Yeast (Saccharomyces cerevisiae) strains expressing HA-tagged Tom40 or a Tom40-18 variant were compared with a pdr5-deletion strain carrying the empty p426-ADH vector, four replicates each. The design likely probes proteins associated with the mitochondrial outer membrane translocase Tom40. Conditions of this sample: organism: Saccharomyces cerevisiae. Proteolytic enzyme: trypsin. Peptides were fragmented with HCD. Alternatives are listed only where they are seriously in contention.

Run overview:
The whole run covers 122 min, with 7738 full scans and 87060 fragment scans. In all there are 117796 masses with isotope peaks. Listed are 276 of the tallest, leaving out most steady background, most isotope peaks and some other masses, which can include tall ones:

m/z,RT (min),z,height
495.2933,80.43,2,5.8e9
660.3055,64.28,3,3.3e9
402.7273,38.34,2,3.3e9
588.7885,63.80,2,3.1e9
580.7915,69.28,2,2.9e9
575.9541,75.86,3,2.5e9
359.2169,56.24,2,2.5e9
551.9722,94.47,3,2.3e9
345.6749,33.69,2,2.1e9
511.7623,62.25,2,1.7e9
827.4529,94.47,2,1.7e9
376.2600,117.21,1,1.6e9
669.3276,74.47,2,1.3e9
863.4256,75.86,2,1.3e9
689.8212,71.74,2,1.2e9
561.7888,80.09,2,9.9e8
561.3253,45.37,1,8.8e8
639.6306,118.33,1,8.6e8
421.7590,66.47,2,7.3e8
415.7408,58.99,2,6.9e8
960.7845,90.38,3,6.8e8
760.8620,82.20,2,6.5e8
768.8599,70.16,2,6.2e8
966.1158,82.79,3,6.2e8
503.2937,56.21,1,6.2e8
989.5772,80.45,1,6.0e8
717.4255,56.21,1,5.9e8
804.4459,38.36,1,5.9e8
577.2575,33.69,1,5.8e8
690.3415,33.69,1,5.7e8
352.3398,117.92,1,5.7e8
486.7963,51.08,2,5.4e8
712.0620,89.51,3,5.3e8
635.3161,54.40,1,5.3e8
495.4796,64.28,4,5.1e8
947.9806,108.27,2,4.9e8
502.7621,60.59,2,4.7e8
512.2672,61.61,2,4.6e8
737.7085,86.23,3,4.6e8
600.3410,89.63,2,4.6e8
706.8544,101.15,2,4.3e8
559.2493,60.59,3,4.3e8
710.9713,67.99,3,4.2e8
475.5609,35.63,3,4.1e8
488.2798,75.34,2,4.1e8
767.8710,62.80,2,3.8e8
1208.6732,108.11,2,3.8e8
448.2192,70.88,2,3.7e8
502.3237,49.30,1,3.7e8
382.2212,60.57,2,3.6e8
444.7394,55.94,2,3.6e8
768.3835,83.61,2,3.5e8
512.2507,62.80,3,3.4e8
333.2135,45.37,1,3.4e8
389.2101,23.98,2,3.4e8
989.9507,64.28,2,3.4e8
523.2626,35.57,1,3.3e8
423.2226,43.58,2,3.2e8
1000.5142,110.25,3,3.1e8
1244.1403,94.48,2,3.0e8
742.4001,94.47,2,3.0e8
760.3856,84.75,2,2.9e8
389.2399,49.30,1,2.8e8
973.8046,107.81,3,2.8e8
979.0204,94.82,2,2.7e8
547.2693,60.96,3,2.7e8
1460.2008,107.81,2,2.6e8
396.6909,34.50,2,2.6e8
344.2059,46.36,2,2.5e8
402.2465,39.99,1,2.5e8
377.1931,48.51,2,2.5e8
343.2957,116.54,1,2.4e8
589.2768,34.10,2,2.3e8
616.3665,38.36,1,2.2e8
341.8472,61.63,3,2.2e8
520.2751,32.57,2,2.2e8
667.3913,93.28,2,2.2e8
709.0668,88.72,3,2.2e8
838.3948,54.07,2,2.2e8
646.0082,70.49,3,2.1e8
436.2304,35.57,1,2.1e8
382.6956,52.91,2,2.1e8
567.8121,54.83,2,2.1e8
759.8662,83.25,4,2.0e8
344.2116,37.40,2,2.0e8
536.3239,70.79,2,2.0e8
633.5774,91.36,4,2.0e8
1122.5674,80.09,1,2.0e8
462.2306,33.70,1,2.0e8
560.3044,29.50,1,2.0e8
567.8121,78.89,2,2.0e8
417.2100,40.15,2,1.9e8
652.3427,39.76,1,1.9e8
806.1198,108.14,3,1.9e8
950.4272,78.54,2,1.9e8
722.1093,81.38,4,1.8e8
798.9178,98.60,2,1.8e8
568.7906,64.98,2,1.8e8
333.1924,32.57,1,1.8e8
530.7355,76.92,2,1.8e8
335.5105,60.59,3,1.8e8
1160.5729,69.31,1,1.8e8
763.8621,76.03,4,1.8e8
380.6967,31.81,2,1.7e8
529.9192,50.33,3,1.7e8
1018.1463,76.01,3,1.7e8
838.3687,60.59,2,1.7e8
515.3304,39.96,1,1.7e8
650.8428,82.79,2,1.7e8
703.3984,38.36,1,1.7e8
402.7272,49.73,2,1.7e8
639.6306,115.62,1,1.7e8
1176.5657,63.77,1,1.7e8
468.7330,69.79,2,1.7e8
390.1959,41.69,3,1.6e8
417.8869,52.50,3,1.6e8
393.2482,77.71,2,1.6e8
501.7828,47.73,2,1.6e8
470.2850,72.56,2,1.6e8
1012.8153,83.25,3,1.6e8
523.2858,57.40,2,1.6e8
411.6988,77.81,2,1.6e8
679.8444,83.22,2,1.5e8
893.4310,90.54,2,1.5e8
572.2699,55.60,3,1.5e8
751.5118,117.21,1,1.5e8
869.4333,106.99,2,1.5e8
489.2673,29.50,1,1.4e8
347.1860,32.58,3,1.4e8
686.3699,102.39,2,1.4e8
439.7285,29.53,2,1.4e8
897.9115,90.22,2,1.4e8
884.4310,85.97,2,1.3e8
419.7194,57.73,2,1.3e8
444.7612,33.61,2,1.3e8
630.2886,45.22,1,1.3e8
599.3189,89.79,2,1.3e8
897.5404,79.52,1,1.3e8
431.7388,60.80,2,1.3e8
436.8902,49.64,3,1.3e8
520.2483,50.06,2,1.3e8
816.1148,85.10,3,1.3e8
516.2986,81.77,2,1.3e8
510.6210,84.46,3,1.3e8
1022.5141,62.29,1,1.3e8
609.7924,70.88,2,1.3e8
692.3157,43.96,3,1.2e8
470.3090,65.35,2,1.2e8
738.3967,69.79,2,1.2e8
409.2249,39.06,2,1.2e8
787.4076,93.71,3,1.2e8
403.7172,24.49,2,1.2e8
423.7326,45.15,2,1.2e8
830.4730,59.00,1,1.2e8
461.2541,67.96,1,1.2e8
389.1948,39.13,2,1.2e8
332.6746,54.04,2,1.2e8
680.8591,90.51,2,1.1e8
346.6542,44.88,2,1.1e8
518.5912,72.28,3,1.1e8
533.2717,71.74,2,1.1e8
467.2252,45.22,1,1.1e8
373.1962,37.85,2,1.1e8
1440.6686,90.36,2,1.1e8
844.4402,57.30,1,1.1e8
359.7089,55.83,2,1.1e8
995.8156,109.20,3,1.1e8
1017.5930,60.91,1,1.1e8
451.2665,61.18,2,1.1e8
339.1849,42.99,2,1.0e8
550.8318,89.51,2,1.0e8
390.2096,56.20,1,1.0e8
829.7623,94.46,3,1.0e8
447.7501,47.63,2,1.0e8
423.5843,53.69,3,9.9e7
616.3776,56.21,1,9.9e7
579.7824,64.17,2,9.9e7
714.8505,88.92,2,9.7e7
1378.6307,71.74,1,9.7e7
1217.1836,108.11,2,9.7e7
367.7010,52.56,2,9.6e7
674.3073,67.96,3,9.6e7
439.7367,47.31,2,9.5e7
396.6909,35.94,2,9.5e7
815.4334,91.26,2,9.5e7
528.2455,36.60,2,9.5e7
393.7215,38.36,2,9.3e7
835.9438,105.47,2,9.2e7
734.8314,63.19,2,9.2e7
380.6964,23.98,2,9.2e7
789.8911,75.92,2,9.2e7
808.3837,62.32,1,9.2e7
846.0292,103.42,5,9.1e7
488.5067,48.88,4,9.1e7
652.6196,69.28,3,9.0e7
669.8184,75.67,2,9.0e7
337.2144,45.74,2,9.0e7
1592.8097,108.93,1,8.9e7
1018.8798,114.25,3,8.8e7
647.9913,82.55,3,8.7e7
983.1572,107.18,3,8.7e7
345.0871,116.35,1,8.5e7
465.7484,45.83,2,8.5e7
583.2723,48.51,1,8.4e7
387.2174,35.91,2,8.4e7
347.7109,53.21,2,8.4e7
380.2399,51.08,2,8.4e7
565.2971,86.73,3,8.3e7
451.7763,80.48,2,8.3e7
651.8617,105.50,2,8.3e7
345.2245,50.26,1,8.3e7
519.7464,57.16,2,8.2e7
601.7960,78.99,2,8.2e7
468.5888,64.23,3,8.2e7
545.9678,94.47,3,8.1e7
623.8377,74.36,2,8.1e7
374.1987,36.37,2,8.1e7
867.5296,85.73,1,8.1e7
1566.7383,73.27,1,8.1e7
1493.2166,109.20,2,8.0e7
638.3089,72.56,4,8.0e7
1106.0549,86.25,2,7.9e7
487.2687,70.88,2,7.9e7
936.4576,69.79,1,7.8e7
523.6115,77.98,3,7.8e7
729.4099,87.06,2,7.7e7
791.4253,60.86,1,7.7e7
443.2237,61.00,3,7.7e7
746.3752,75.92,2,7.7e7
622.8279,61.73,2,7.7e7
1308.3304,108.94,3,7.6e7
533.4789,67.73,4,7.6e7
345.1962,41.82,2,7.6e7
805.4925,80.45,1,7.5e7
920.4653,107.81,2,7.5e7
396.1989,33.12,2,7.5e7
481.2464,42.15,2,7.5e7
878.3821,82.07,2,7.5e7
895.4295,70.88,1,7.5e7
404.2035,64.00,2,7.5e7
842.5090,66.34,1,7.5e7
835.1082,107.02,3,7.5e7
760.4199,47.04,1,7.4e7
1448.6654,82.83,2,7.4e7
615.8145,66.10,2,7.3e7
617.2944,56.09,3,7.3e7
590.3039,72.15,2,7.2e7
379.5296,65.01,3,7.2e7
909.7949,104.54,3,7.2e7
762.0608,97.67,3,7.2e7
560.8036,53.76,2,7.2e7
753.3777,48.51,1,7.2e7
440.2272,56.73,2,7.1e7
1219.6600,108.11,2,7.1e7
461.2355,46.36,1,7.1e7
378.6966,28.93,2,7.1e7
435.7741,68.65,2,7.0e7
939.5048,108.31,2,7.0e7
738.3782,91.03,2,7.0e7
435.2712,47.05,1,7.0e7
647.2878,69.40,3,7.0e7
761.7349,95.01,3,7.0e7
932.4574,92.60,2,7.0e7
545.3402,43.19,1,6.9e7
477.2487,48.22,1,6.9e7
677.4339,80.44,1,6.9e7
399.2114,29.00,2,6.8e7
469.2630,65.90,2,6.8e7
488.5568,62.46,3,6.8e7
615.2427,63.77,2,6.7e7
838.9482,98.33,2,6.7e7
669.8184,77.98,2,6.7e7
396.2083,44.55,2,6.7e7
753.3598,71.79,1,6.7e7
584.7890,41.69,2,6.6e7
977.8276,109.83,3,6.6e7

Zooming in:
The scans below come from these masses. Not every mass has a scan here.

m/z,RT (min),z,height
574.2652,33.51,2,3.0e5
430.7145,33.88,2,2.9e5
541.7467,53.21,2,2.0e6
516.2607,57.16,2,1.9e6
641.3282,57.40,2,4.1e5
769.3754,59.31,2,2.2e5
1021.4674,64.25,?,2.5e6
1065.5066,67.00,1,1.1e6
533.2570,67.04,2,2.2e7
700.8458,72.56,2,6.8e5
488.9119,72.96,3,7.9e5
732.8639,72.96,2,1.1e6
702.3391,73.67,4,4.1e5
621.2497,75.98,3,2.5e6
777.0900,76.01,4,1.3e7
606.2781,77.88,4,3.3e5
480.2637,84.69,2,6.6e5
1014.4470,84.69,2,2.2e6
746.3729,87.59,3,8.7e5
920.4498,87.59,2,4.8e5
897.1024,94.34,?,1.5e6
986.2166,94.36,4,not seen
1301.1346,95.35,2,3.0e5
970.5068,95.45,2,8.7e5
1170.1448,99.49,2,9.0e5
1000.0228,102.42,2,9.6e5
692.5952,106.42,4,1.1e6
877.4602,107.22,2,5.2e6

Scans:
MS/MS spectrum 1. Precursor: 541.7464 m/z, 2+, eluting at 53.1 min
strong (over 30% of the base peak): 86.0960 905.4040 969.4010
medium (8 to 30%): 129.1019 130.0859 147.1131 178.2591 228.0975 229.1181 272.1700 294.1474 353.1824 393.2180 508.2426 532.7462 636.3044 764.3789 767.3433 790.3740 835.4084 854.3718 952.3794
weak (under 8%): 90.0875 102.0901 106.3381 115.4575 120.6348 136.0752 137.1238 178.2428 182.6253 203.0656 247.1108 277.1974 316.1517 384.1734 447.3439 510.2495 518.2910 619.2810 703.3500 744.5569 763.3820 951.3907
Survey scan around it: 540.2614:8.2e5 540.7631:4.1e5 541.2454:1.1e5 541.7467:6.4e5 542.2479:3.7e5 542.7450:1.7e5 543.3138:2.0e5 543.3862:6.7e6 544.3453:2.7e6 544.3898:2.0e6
Annotation:
m/z 147.1131: y1 +K
m/z 294.1474: y2 +M[+15.9949]
m/z 393.2180: y3 +V
m/z 508.2426: y4 +D
m/z 636.3044: y5 +Q
m/z 767.3433: y6 +M
m/z 384.1734: y6^2
m/z 854.3718: y7 +S
m/z 969.4010: y8 +N[+0.9840]
m/z 229.1181: b2 +IN[+0.9840]
m/z 316.1517: b3 +S
m/z 129.1019: y1-H2O
m/z 130.0859: y1-NH3
m/z 619.2810: y5-NH3
m/z 790.3740: y7-CH4SO
m/z 905.4040: y8-CH4SO
m/z 951.3907: y8-H2O
m/z 952.3794: y8-NH3
m/z 532.7462: prec-H2O^2
m/z 203.0656: int N[+0.9840]S
m/z 247.1108: int VM[+15.9949]
m/z 86.0960: imm. L/I
Best match: IN[+0.9840]SMQDVM[+15.9949]K (0.99)

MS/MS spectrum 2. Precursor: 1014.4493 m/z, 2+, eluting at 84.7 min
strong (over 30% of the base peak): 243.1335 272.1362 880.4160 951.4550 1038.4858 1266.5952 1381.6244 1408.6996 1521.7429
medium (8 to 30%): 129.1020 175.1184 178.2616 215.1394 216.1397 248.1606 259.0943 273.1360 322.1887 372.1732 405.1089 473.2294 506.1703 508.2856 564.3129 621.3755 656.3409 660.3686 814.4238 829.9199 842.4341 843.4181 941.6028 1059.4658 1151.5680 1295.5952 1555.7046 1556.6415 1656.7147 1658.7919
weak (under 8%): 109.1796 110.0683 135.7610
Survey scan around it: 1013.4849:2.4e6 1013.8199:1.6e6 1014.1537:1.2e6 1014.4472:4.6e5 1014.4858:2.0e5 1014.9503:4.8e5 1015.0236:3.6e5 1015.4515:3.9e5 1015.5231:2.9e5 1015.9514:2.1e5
Annotation:
m/z 175.1184: y1 +R
m/z 322.1887: y2 +F
m/z 564.3129: y4 +EL
m/z 880.4160: y7 +SND
m/z 951.4550: y8 +A
m/z 1038.4858: y9 +S
m/z 1151.5680: y10 +I
m/z 1266.5952: y11 +D
m/z 1381.6244: y12 +D
m/z 1656.7147: y14 +TC[+71.0371]
m/z 243.1335: b2 +LE
m/z 372.1732: b3 +E
m/z 215.1394: a2
m/z 259.0943: int EE
m/z 405.1089: int C[+71.0371]DD
Best match: LEETC[+71.0371]DDISASNDELFR (0.90)

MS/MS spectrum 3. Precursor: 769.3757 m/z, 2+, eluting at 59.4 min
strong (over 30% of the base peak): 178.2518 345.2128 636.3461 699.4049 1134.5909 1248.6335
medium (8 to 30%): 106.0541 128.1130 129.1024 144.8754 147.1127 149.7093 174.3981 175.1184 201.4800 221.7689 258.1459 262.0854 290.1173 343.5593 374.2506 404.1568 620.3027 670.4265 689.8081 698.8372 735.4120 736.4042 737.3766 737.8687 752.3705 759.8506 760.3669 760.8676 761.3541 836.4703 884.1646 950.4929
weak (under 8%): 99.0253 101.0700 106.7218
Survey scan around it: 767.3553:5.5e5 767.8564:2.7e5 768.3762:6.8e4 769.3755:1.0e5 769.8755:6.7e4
Annotation:
m/z 175.1184: y1 +R
m/z 374.2506: y3 +AK
m/z 636.3461: y5 +FD
m/z 735.4120: y6 +V
m/z 836.4703: y7 +T
m/z 950.4929: y8 +N
m/z 1134.5909: y10 +PS
m/z 1248.6335: y11 +N
m/z 290.1173: b3 +AAM[+15.9949]
m/z 404.1568: b4 +N
m/z 737.3766: prec-CH4SO^2
m/z 760.3669: prec-H2O^2
m/z 760.8676: prec-NH3^2
m/z 262.0854: int M[+15.9949]N
Best match: AAM[+15.9949]NPSNTVFDAKR (0.99)

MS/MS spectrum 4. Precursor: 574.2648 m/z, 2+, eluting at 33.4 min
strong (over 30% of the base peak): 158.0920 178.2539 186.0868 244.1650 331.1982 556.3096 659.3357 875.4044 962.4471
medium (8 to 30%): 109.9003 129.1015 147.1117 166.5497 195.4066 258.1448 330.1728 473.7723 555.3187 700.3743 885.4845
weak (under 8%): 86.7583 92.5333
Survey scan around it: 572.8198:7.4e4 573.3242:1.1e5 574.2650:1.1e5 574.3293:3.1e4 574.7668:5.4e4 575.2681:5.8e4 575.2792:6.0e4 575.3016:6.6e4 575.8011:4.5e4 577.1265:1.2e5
Annotation:
m/z 147.1117: y1 +K
m/z 659.3357: y6
m/z 330.1728: y6^2
m/z 875.4044: y8 +SE
m/z 962.4471: y9 +S
m/z 186.0868: b2 +NA
m/z 129.1015: y1-H2O
m/z 258.1448: y2-NH3
m/z 158.0920: a2
Best match: NASSEPSEAQK (0.90)

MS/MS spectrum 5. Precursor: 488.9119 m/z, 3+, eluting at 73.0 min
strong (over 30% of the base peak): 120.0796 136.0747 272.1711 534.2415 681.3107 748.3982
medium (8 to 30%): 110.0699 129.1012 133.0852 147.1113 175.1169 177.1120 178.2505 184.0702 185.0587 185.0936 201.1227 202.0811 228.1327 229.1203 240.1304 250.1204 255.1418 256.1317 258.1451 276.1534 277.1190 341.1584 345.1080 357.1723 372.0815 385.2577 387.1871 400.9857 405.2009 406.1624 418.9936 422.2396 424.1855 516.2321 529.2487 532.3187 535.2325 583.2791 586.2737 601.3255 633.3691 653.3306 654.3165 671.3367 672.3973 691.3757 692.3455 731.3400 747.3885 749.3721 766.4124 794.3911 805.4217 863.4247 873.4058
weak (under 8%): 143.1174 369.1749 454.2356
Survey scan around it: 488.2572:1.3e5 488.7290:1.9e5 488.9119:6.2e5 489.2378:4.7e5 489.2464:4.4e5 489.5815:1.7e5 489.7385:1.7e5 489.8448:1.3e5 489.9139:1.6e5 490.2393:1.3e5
Annotation:
m/z 147.1113: y1 +K
m/z 276.1534: y2 +E
m/z 405.2009: y3 +E
m/z 534.2415: y4 +E
m/z 681.3107: y5 +F
m/z 341.1584: y5^2
m/z 794.3911: y6 +L
m/z 671.3367: b6
m/z 129.1012: y1-H2O
m/z 258.1451: y2-H2O
m/z 387.1871: y3-H2O
m/z 516.2321: y4-H2O
m/z 240.1304: b2-NH3
m/z 120.0796: b2-H2O^2
m/z 369.1749: b3-NH3
m/z 185.0936: b3-NH3^2
m/z 583.2791: b5-NH3
m/z 653.3306: b6-H2O
m/z 654.3165: b6-NH3
m/z 766.4124: b7-H2O
m/z 201.1227: int EV-CO
m/z 229.1203: int EV
m/z 277.1190: int FE
m/z 406.1624: int FEE
Best match: QKEVDALFEEEK (0.99)

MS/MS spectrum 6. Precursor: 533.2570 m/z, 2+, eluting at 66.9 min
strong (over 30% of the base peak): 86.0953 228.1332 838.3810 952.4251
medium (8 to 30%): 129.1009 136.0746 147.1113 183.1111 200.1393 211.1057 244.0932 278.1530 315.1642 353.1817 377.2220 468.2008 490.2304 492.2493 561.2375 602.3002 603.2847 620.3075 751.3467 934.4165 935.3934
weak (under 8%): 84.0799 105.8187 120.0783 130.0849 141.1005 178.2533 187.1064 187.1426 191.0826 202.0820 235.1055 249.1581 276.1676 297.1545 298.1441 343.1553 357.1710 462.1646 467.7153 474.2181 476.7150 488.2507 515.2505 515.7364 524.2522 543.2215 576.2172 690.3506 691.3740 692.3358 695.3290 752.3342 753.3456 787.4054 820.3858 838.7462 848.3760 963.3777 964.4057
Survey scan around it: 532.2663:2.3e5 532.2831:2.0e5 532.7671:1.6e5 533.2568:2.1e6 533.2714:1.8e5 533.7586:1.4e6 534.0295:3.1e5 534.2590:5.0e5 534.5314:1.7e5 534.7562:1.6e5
Annotation:
m/z 147.1113: y1 +K
m/z 278.1530: y2 +M
m/z 377.2220: y3 +V
m/z 492.2493: y4 +D
m/z 620.3075: y5 +Q
m/z 751.3467: y6 +M
m/z 838.3810: y7 +S
m/z 952.4251: y8 +N
m/z 476.7150: y8^2
m/z 228.1332: b2 +IN
m/z 315.1642: b3 +S
m/z 129.1009: y1-H2O
m/z 130.0849: y1-NH3
m/z 602.3002: y5-H2O
m/z 603.2847: y5-NH3
m/z 934.4165: y8-H2O
m/z 935.3934: y8-NH3
m/z 468.2008: y8-NH3^2
m/z 211.1057: b2-NH3
m/z 297.1545: b3-H2O
m/z 200.1393: a2
m/z 524.2522: prec-H2O^2
m/z 202.0820: int NS
m/z 244.0932: int QD
m/z 462.1646: int SMQD
m/z 84.0799: imm. K-NH3
m/z 86.0953: imm. L/I
Best match: INSMQDVMK (0.99)

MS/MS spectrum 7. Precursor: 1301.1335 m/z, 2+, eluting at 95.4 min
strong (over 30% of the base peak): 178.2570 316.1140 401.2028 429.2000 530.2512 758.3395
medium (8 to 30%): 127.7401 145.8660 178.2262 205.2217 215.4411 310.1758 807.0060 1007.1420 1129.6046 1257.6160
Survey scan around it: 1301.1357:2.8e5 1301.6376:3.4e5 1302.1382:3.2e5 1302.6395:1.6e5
Annotation:
m/z 310.1758: y2 +YK
m/z 1129.6046: y9
m/z 316.1140: b3 +[+42.0106]-SEG
m/z 429.2000: b4 +I
m/z 530.2512: b5 +T
m/z 401.2028: a4
Best match: [+42.0106]-SEGITDIEESQIQTNYDKVVYK (0.60); or other (0.40)

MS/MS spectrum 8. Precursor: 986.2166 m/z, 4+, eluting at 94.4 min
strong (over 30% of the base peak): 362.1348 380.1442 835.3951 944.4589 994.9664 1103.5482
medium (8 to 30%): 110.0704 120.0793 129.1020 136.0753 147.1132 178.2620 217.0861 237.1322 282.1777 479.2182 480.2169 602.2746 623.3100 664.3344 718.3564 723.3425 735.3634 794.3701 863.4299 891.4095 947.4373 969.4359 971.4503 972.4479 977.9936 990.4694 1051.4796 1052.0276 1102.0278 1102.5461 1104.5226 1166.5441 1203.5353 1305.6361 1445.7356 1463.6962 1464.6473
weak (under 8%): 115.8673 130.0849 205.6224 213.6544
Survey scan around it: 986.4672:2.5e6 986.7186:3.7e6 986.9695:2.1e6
Annotation:
m/z 147.1132: y1 +K
m/z 623.3100: y5
m/z 835.3951: y7 +PD
m/z 972.4479: y8 +H
m/z 1203.5353: y11 +SGS
m/z 602.2746: y11^2
m/z 723.3425: y13^2 +EL
m/z 794.3701: y15^2 +AA
m/z 944.4589: y18^2 +GDK
m/z 994.9664: y19^2 +T
m/z 1102.0278: y21^2 +TL
m/z 1166.5441: y22^2 +E
m/z 217.0861: b2 +DT
m/z 380.1442: b3 +Y
m/z 479.2182: b4 +V
m/z 891.4095: b7 +QFH
m/z 990.4694: b8 +V
m/z 1103.5482: b9 +L
m/z 1305.6361: b11 +SD
m/z 1463.6962: b13 +TG
m/z 129.1020: y1-H2O
m/z 130.0849: y1-NH3
m/z 362.1348: b3-H2O
m/z 110.0704: imm. H
m/z 120.0793: imm. F
m/z 136.0753: imm. Y
Best match: DTYVQFHVLSDTGFETLTGDKAAELSGSHPDYNQAK (0.99)

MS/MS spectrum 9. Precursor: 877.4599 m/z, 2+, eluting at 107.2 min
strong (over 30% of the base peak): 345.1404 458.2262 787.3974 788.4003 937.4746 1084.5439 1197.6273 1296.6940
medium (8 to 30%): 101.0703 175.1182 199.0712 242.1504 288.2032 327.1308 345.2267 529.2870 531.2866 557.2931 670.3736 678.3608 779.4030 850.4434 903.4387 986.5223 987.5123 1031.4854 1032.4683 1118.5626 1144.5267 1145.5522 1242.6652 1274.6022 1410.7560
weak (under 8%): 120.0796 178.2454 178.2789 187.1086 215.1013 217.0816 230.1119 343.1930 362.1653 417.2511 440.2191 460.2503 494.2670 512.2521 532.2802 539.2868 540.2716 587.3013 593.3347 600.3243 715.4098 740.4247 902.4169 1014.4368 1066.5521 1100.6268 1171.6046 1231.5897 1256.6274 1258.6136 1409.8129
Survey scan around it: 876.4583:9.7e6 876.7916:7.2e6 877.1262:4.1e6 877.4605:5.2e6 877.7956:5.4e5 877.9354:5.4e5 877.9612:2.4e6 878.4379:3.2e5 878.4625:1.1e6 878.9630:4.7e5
Annotation:
m/z 175.1182: y1 +R
m/z 345.2267: y3 +AV
m/z 460.2503: y4 +D
m/z 531.2866: y5 +A
m/z 678.3608: y6 +F
m/z 779.4030: y7 +T
m/z 850.4434: y8 +A
m/z 937.4746: y9 +S
m/z 1084.5439: y10 +F
m/z 1197.6273: y11 +L
m/z 1296.6940: y12 +V
m/z 217.0816: b2 +DT
m/z 345.1404: b3 +Q
m/z 458.2262: b4 +L
m/z 557.2931: b5 +V
m/z 670.3736: b6 +L
m/z 199.0712: b2-H2O
m/z 327.1308: b3-H2O
m/z 440.2191: b4-H2O
m/z 539.2868: b5-H2O
m/z 540.2716: b5-NH3
m/z 230.1119: int TQ
m/z 242.1504: int QL
m/z 101.0703: imm. Q
m/z 120.0796: imm. F
Best match: DTQLVLFSATFADAVR (0.99)

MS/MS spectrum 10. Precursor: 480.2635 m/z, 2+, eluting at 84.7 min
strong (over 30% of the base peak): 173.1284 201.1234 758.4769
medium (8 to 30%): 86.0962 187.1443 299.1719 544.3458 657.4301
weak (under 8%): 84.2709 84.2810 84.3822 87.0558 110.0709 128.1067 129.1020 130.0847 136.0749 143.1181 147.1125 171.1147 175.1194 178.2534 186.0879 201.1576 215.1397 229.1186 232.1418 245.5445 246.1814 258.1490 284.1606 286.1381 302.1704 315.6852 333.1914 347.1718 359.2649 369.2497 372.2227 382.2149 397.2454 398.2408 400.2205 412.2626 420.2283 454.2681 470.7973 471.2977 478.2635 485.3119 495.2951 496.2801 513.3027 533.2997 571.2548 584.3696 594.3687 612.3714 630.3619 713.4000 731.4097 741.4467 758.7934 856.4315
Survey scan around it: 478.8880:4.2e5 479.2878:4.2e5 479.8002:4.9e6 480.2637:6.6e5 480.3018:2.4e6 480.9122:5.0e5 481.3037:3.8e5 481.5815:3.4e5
Annotation:
m/z 147.1125: y1 +K
m/z 333.1914: y2 +W
m/z 420.2283: y3 +S
m/z 533.2997: y4 +I
m/z 630.3619: y5 +P
m/z 315.6852: y5^2
m/z 731.4097: y6 +T
m/z 229.1186: b2 +DI
m/z 129.1020: y1-H2O
m/z 130.0847: y1-NH3
m/z 258.1490: y4-H2O^2
m/z 713.4000: y6-H2O
m/z 201.1234: a2
m/z 302.1704: a3
m/z 86.0962: imm. L/I
Best match: DITPISWK (0.99)

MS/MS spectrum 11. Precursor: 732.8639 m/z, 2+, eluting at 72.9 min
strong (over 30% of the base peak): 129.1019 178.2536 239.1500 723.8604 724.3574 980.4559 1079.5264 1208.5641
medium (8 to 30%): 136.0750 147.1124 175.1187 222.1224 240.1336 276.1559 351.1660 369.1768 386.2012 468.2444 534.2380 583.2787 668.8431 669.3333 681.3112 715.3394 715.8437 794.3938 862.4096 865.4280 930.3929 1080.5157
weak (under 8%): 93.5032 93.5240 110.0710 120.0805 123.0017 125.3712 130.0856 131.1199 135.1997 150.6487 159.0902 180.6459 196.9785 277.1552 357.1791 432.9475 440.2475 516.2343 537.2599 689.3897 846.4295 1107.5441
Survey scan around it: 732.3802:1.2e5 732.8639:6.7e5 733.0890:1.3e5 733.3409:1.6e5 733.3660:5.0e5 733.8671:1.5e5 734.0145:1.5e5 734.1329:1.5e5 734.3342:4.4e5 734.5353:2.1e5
Same neutral mass as scan 5, at another charge and at about the same time. Recurring here: that scan's y1, y2, y4, y5 and y6.
Annotation:
m/z 147.1124: y1 +K
m/z 276.1559: y2 +E
m/z 534.2380: y4 +EE
m/z 681.3112: y5 +F
m/z 794.3938: y6 +L
m/z 865.4280: y7 +A
m/z 980.4559: y8 +D
m/z 1079.5264: y9 +V
m/z 1208.5641: y10 +E
m/z 668.8431: y11^2 +K
m/z 386.2012: b3 +QKE
m/z 129.1019: y1-H2O
m/z 130.0856: y1-NH3
m/z 516.2343: y4-H2O
m/z 239.1500: b2-H2O
m/z 240.1336: b2-NH3
m/z 369.1768: b3-NH3
m/z 468.2444: b4-NH3
m/z 583.2787: b5-NH3
m/z 723.8604: prec-H2O^2
m/z 724.3574: prec-NH3^2
m/z 120.0805: imm. F
Best match: QKEVDALFEEEK (0.99)

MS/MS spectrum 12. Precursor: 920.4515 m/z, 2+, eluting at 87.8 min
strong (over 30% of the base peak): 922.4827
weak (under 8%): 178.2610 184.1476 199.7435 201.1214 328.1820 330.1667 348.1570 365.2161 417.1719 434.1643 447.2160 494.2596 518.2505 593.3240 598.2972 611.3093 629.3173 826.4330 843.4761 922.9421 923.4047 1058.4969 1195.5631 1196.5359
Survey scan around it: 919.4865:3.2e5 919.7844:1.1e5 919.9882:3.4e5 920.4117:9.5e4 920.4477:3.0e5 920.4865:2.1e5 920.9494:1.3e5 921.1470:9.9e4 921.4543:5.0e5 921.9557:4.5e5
Annotation: nothing assigned
Best match: no reliable match

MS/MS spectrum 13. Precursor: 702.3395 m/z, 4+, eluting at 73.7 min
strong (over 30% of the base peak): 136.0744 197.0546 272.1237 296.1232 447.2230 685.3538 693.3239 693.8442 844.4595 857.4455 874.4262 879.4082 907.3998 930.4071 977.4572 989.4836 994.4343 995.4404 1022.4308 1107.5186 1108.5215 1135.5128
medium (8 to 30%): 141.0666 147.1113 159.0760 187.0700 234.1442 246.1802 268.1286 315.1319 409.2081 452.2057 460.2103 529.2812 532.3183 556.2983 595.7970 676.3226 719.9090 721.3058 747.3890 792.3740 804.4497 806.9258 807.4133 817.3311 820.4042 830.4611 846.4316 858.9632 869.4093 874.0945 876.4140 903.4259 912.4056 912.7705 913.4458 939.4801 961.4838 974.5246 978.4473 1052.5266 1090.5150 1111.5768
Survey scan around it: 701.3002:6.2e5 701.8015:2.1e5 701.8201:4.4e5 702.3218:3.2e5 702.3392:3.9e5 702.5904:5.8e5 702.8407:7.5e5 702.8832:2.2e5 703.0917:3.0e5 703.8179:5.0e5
Annotation:
m/z 147.1113: y1 +K
m/z 246.1802: y2 +V
m/z 804.4497: y8
m/z 556.2983: y10^2 +HK[+42.0106]
m/z 719.9090: y13^2 +EVV
m/z 806.9258: y14^2 +C[+71.0371]
m/z 857.4455: y15^2 +T
m/z 1052.5266: y18^2 +NLY
m/z 874.0945: y22^3
m/z 187.0700: b2 +AD
m/z 930.4071: b8
m/z 159.0760: a2
m/z 136.0744: imm. Y
m/z 874.4262: y22^3 M+1
Best match: ADYESHNLYTC[+71.0371]EVVHK[+42.0106]TSSSPVVK (0.35); or other (0.65)

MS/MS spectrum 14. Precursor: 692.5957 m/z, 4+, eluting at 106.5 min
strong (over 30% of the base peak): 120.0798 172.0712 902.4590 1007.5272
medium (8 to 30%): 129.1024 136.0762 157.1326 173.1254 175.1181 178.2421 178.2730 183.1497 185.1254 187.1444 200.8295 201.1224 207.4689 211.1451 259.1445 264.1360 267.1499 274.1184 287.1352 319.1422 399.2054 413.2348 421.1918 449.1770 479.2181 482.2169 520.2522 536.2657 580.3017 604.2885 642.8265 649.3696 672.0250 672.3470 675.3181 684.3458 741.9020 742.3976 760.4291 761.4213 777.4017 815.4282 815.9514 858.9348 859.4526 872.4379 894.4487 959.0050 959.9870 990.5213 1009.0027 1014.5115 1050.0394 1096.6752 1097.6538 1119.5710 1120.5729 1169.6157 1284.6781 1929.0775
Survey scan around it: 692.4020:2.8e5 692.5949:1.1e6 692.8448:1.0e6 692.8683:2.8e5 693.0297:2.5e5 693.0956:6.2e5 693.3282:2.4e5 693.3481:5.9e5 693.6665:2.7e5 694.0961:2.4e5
Annotation:
m/z 175.1181: y1 +R
m/z 399.2054: y3 +SH
m/z 536.2657: y4 +H
m/z 777.4017: y6 +QL
m/z 1169.6157: y9 +TYK
m/z 642.8265: y10^2 +D
m/z 741.9020: y12^2 +VV
m/z 815.4282: y13^2 +F
m/z 858.9348: y14^2 +S
m/z 902.4590: y15^2 +S
m/z 959.0050: y16^2 +I
m/z 1007.5272: y17^2 +P
m/z 672.0250: y17^3
m/z 172.0712: b2 +GN
m/z 319.1422: b3 +F
m/z 449.1770: b4-NH3
m/z 183.1497: int PI-CO
m/z 201.1224: int IS
m/z 211.1451: int PI
m/z 120.0798: imm. F
m/z 136.0762: imm. Y
m/z 742.3976: y12^2 M+1
Best match: GNFFSSNPISSFVVDTYKQLHSHR (0.99)

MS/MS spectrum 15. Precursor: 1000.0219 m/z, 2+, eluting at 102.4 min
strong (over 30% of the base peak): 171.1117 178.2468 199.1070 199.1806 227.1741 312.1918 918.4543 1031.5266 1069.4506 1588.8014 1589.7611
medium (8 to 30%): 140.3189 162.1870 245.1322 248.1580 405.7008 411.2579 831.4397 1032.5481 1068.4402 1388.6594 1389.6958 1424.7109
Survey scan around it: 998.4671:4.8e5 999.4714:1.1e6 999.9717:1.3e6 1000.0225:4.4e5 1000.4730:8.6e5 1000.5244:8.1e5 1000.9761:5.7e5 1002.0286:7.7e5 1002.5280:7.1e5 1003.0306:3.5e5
Annotation:
m/z 248.1580: y2 +TK
m/z 831.4397: y7
m/z 918.4543: y8 +S
m/z 1031.5266: y9 +I
m/z 1388.6594: y12 +NDQ
m/z 1588.8014: y14 +SL
m/z 199.1070: b2 +[+42.0106]-GV
m/z 312.1918: b3 +L
m/z 411.2579: b4 +V
m/z 171.1117: a2
Best match: [+42.0106]-GVLVSLNDQISSGYYITK (0.40); or other (0.60)

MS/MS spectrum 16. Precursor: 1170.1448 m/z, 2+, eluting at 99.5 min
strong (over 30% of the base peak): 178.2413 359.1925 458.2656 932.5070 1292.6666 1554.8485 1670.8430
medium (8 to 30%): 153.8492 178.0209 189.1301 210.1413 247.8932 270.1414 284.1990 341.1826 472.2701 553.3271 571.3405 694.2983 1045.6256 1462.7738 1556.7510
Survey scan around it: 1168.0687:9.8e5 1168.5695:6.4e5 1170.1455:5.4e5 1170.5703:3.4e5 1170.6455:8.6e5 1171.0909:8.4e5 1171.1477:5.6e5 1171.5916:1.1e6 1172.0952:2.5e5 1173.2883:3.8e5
Annotation:
m/z 932.5070: y9
m/z 1554.8485: y15
m/z 472.2701: b5
m/z 571.3405: b6 +V
m/z 270.1414: b3-H2O
m/z 553.3271: b6-H2O
m/z 284.1990: int IAV
m/z 359.1925: int SSIA
Best match: ISSIAVVDPQGNLIGNISVTDVK (0.55); or other (0.45)

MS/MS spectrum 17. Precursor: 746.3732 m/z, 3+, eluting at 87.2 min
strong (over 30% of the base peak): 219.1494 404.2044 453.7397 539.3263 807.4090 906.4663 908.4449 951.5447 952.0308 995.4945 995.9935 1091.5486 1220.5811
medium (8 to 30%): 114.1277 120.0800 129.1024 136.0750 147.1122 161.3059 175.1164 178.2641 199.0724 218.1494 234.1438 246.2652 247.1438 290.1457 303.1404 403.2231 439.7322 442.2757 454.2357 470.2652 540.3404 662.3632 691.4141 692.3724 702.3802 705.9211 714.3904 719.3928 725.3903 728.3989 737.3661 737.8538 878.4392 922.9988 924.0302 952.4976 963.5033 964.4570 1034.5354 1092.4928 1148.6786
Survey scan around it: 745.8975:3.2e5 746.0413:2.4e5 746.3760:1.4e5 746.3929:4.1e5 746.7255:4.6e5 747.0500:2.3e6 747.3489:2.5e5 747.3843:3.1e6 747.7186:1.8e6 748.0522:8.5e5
Annotation: nothing assigned
Best match: none found

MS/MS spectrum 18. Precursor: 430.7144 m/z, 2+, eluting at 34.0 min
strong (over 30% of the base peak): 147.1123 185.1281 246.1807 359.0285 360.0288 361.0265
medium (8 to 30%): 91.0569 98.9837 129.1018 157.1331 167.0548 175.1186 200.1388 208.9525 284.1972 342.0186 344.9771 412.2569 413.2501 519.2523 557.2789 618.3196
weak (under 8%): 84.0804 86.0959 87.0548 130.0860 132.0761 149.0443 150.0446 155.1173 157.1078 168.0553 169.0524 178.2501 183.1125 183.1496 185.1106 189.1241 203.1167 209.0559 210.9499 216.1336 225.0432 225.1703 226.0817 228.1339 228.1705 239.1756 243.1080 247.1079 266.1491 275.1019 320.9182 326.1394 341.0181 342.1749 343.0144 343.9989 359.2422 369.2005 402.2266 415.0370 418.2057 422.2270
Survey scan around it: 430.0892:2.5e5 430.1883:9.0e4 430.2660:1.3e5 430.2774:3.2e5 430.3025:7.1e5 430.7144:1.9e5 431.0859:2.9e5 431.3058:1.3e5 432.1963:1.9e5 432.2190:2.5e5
Annotation:
m/z 175.1186: y1 +R
m/z 418.2057: y3 +NE
m/z 519.2523: y4 +T
m/z 618.3196: y5 +V
m/z 243.1080: b2 +NQ
m/z 342.1749: b3 +V
m/z 157.1078: y1-H2O
m/z 226.0817: b2-NH3
m/z 87.0548: a1
Best match: NQVTNER (0.90)

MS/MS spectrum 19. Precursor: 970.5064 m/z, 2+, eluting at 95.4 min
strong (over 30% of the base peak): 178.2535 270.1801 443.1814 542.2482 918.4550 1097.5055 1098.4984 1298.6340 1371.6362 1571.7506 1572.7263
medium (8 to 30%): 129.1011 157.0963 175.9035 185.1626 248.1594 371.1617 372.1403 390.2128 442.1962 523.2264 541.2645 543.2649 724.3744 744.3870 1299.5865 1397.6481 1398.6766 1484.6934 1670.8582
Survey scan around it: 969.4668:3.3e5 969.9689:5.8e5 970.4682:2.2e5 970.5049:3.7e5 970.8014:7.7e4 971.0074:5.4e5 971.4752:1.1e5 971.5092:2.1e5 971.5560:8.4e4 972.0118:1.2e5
Annotation:
m/z 248.1594: y2 +TK
m/z 744.3870: y6
m/z 918.4550: y8 +SS
m/z 1371.6362: y12
m/z 1571.7506: y14 +SL
m/z 157.0963: b2 +GV
m/z 270.1801: b3 +L
m/z 1398.6766: b14-H2O
m/z 129.1011: a2
m/z 541.2645: int YYIT
Best match: GVLVSLN[-17.0265]DQISSGYYITK (0.30); or GVLVSLNDQ[-17.0265]ISSGYYITK (0.05); or other (0.65)
These differ only in where the modification sits.

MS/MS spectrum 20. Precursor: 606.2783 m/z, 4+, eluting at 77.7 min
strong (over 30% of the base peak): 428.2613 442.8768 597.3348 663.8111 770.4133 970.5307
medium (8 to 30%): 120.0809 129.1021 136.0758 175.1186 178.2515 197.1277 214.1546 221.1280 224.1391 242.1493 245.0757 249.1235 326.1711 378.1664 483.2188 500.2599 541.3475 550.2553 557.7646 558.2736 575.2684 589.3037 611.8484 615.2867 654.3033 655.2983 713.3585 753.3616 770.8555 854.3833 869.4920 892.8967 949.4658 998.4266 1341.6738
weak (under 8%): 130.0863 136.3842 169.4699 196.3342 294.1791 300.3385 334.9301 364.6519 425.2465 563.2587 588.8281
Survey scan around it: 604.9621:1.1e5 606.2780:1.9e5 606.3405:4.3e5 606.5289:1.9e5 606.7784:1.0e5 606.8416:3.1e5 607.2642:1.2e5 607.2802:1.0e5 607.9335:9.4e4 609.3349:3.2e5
Annotation:
m/z 175.1186: y1 +R
m/z 500.2599: y8^2
m/z 557.7646: y9^2 +D
m/z 615.2867: y10^2 +D
m/z 663.8111: y11^2 +P
m/z 442.8768: y11^3
m/z 713.3585: y12^2 +V
m/z 770.8555: y13^2 +D
m/z 892.8967: y15^2 +DE
m/z 249.1235: b2 +TF
m/z 378.1664: b3 +E
m/z 655.2983: y11-NH3^2
m/z 221.1280: a2
m/z 120.0809: imm. F
Best match: TFEFLDEDVPDDSSNRDHKR (0.99)

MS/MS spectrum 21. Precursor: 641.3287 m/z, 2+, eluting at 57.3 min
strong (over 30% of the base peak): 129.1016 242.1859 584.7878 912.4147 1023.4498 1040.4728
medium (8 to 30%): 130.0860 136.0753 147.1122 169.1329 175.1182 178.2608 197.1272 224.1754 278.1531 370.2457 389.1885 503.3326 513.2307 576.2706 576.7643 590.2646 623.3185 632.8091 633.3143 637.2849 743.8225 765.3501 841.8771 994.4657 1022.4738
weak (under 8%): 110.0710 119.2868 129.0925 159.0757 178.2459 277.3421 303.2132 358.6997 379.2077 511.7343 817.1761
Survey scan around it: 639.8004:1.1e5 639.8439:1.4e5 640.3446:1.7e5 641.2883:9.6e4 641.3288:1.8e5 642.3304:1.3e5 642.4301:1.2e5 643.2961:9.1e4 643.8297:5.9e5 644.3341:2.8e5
Annotation:
m/z 147.1122: y1 +K
m/z 278.1531: y2 +M
m/z 637.2849: y5 +TEE
m/z 765.3501: y6 +Q
m/z 912.4147: y7 +F
m/z 1040.4728: y8 +Q
m/z 584.7878: y9^2 +K
m/z 242.1859: b2 +LK
m/z 370.2457: b3 +Q
m/z 129.1016: y1-H2O
m/z 130.0860: y1-NH3
m/z 389.1885: y3-H2O
m/z 1023.4498: y8-NH3
m/z 511.7343: y8-H2O^2
m/z 576.2706: y9-NH3^2
m/z 224.1754: b2-H2O
m/z 632.8091: prec-NH3^2
Best match: LKQFQTEEMK (0.99)

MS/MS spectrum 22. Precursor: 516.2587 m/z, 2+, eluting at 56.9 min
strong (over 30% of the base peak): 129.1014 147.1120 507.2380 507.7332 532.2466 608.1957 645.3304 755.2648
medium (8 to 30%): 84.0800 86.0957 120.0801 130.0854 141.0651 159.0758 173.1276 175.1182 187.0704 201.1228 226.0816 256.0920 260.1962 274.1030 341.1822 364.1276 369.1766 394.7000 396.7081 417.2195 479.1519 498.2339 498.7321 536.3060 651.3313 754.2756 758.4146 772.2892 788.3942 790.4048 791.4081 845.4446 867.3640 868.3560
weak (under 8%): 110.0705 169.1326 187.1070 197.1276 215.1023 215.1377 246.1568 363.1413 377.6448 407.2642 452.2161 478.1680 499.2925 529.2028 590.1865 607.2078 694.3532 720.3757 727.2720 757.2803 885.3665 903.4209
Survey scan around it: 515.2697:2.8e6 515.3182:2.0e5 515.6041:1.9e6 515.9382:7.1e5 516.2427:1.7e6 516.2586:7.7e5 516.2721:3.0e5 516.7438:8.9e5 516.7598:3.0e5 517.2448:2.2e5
Annotation:
m/z 175.1182: y1 +R
m/z 417.2195: y3 +NQ
m/z 532.2466: y4 +D
m/z 645.3304: y5 +I
m/z 758.4146: y6 +L
m/z 845.4446: y7 +S
m/z 187.0704: b2 +GE
m/z 274.1030: b3 +S
m/z 256.0920: b3-H2O
m/z 369.1766: b4-H2O
m/z 159.0758: a2
m/z 86.0957: imm. L/I
Best match: GESLIDNQR (0.99)

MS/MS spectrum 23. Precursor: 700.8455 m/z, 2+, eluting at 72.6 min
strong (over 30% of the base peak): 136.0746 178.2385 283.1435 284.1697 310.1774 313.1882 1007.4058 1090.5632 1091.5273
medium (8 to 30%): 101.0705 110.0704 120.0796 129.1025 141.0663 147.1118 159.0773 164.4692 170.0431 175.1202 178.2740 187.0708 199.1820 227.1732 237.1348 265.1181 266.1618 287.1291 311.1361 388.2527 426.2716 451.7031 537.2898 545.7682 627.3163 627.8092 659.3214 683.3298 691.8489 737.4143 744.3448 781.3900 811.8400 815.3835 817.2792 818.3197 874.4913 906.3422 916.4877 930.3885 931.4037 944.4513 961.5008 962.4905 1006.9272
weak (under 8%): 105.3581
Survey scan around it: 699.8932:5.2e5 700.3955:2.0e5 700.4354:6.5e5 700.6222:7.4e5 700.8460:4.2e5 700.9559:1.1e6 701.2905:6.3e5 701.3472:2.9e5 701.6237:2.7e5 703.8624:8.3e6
Annotation:
m/z 147.1118: y1 +K
m/z 310.1774: y2 +Y
m/z 737.4143: y6
m/z 874.4913: y7 +H
m/z 961.5008: y8 +S
m/z 1090.5632: y9 +E
m/z 627.3163: y10^2 +Y
m/z 311.1361: b2 +FY
m/z 962.4905: b8
m/z 1091.5273: b9 +E
m/z 627.8092: b10^2 +Y
m/z 129.1025: y1-H2O
m/z 944.4513: b8-H2O
m/z 283.1435: a2
m/z 691.8489: prec-H2O^2
m/z 110.0704: imm. H
m/z 120.0796: imm. F
m/z 136.0746: imm. Y
Best match: FYESHGKLEYK (0.99)

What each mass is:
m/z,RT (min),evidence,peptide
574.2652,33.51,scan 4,NASSEPSEAQK
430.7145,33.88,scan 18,NQVTNER
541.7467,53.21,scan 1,IN[+0.9840]SMQDVM[+15.9949]K
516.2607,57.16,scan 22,GESLIDNQR
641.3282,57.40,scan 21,LKQFQTEEMK
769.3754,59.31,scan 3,AAM[+15.9949]NPSNTVFDAKR
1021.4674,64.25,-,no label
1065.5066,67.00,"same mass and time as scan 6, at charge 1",INSMQDVMK
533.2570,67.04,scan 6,INSMQDVMK
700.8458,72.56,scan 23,FYESHGKLEYK
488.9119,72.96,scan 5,QKEVDALFEEEK
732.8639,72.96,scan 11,QKEVDALFEEEK
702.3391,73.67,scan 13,ADYESHNLYTC[+71.0371]EVVHK[+42.0106]TSSSPVVK (only a guess)
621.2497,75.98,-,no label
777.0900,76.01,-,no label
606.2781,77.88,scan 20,TFEFLDEDVPDDSSNRDHKR
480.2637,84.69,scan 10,DITPISWK
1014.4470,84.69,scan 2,LEETC[+71.0371]DDISASNDELFR
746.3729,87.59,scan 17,no label
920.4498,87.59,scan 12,no label
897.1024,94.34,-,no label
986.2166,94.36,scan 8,DTYVQFHVLSDTGFETLTGDKAAELSGSHPDYNQAK
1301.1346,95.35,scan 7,[+42.0106]-SEGITDIEESQIQTNYDKVVYK (uncertain)
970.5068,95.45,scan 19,GVLVSLN[-17.0265]DQISSGYYITK (only a guess)
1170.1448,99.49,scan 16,ISSIAVVDPQGNLIGNISVTDVK (uncertain)
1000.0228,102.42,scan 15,[+42.0106]-GVLVSLNDQISSGYYITK (only a guess)
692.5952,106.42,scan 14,GNFFSSNPISSFVVDTYKQLHSHR
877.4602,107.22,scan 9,DTQLVLFSATFADAVR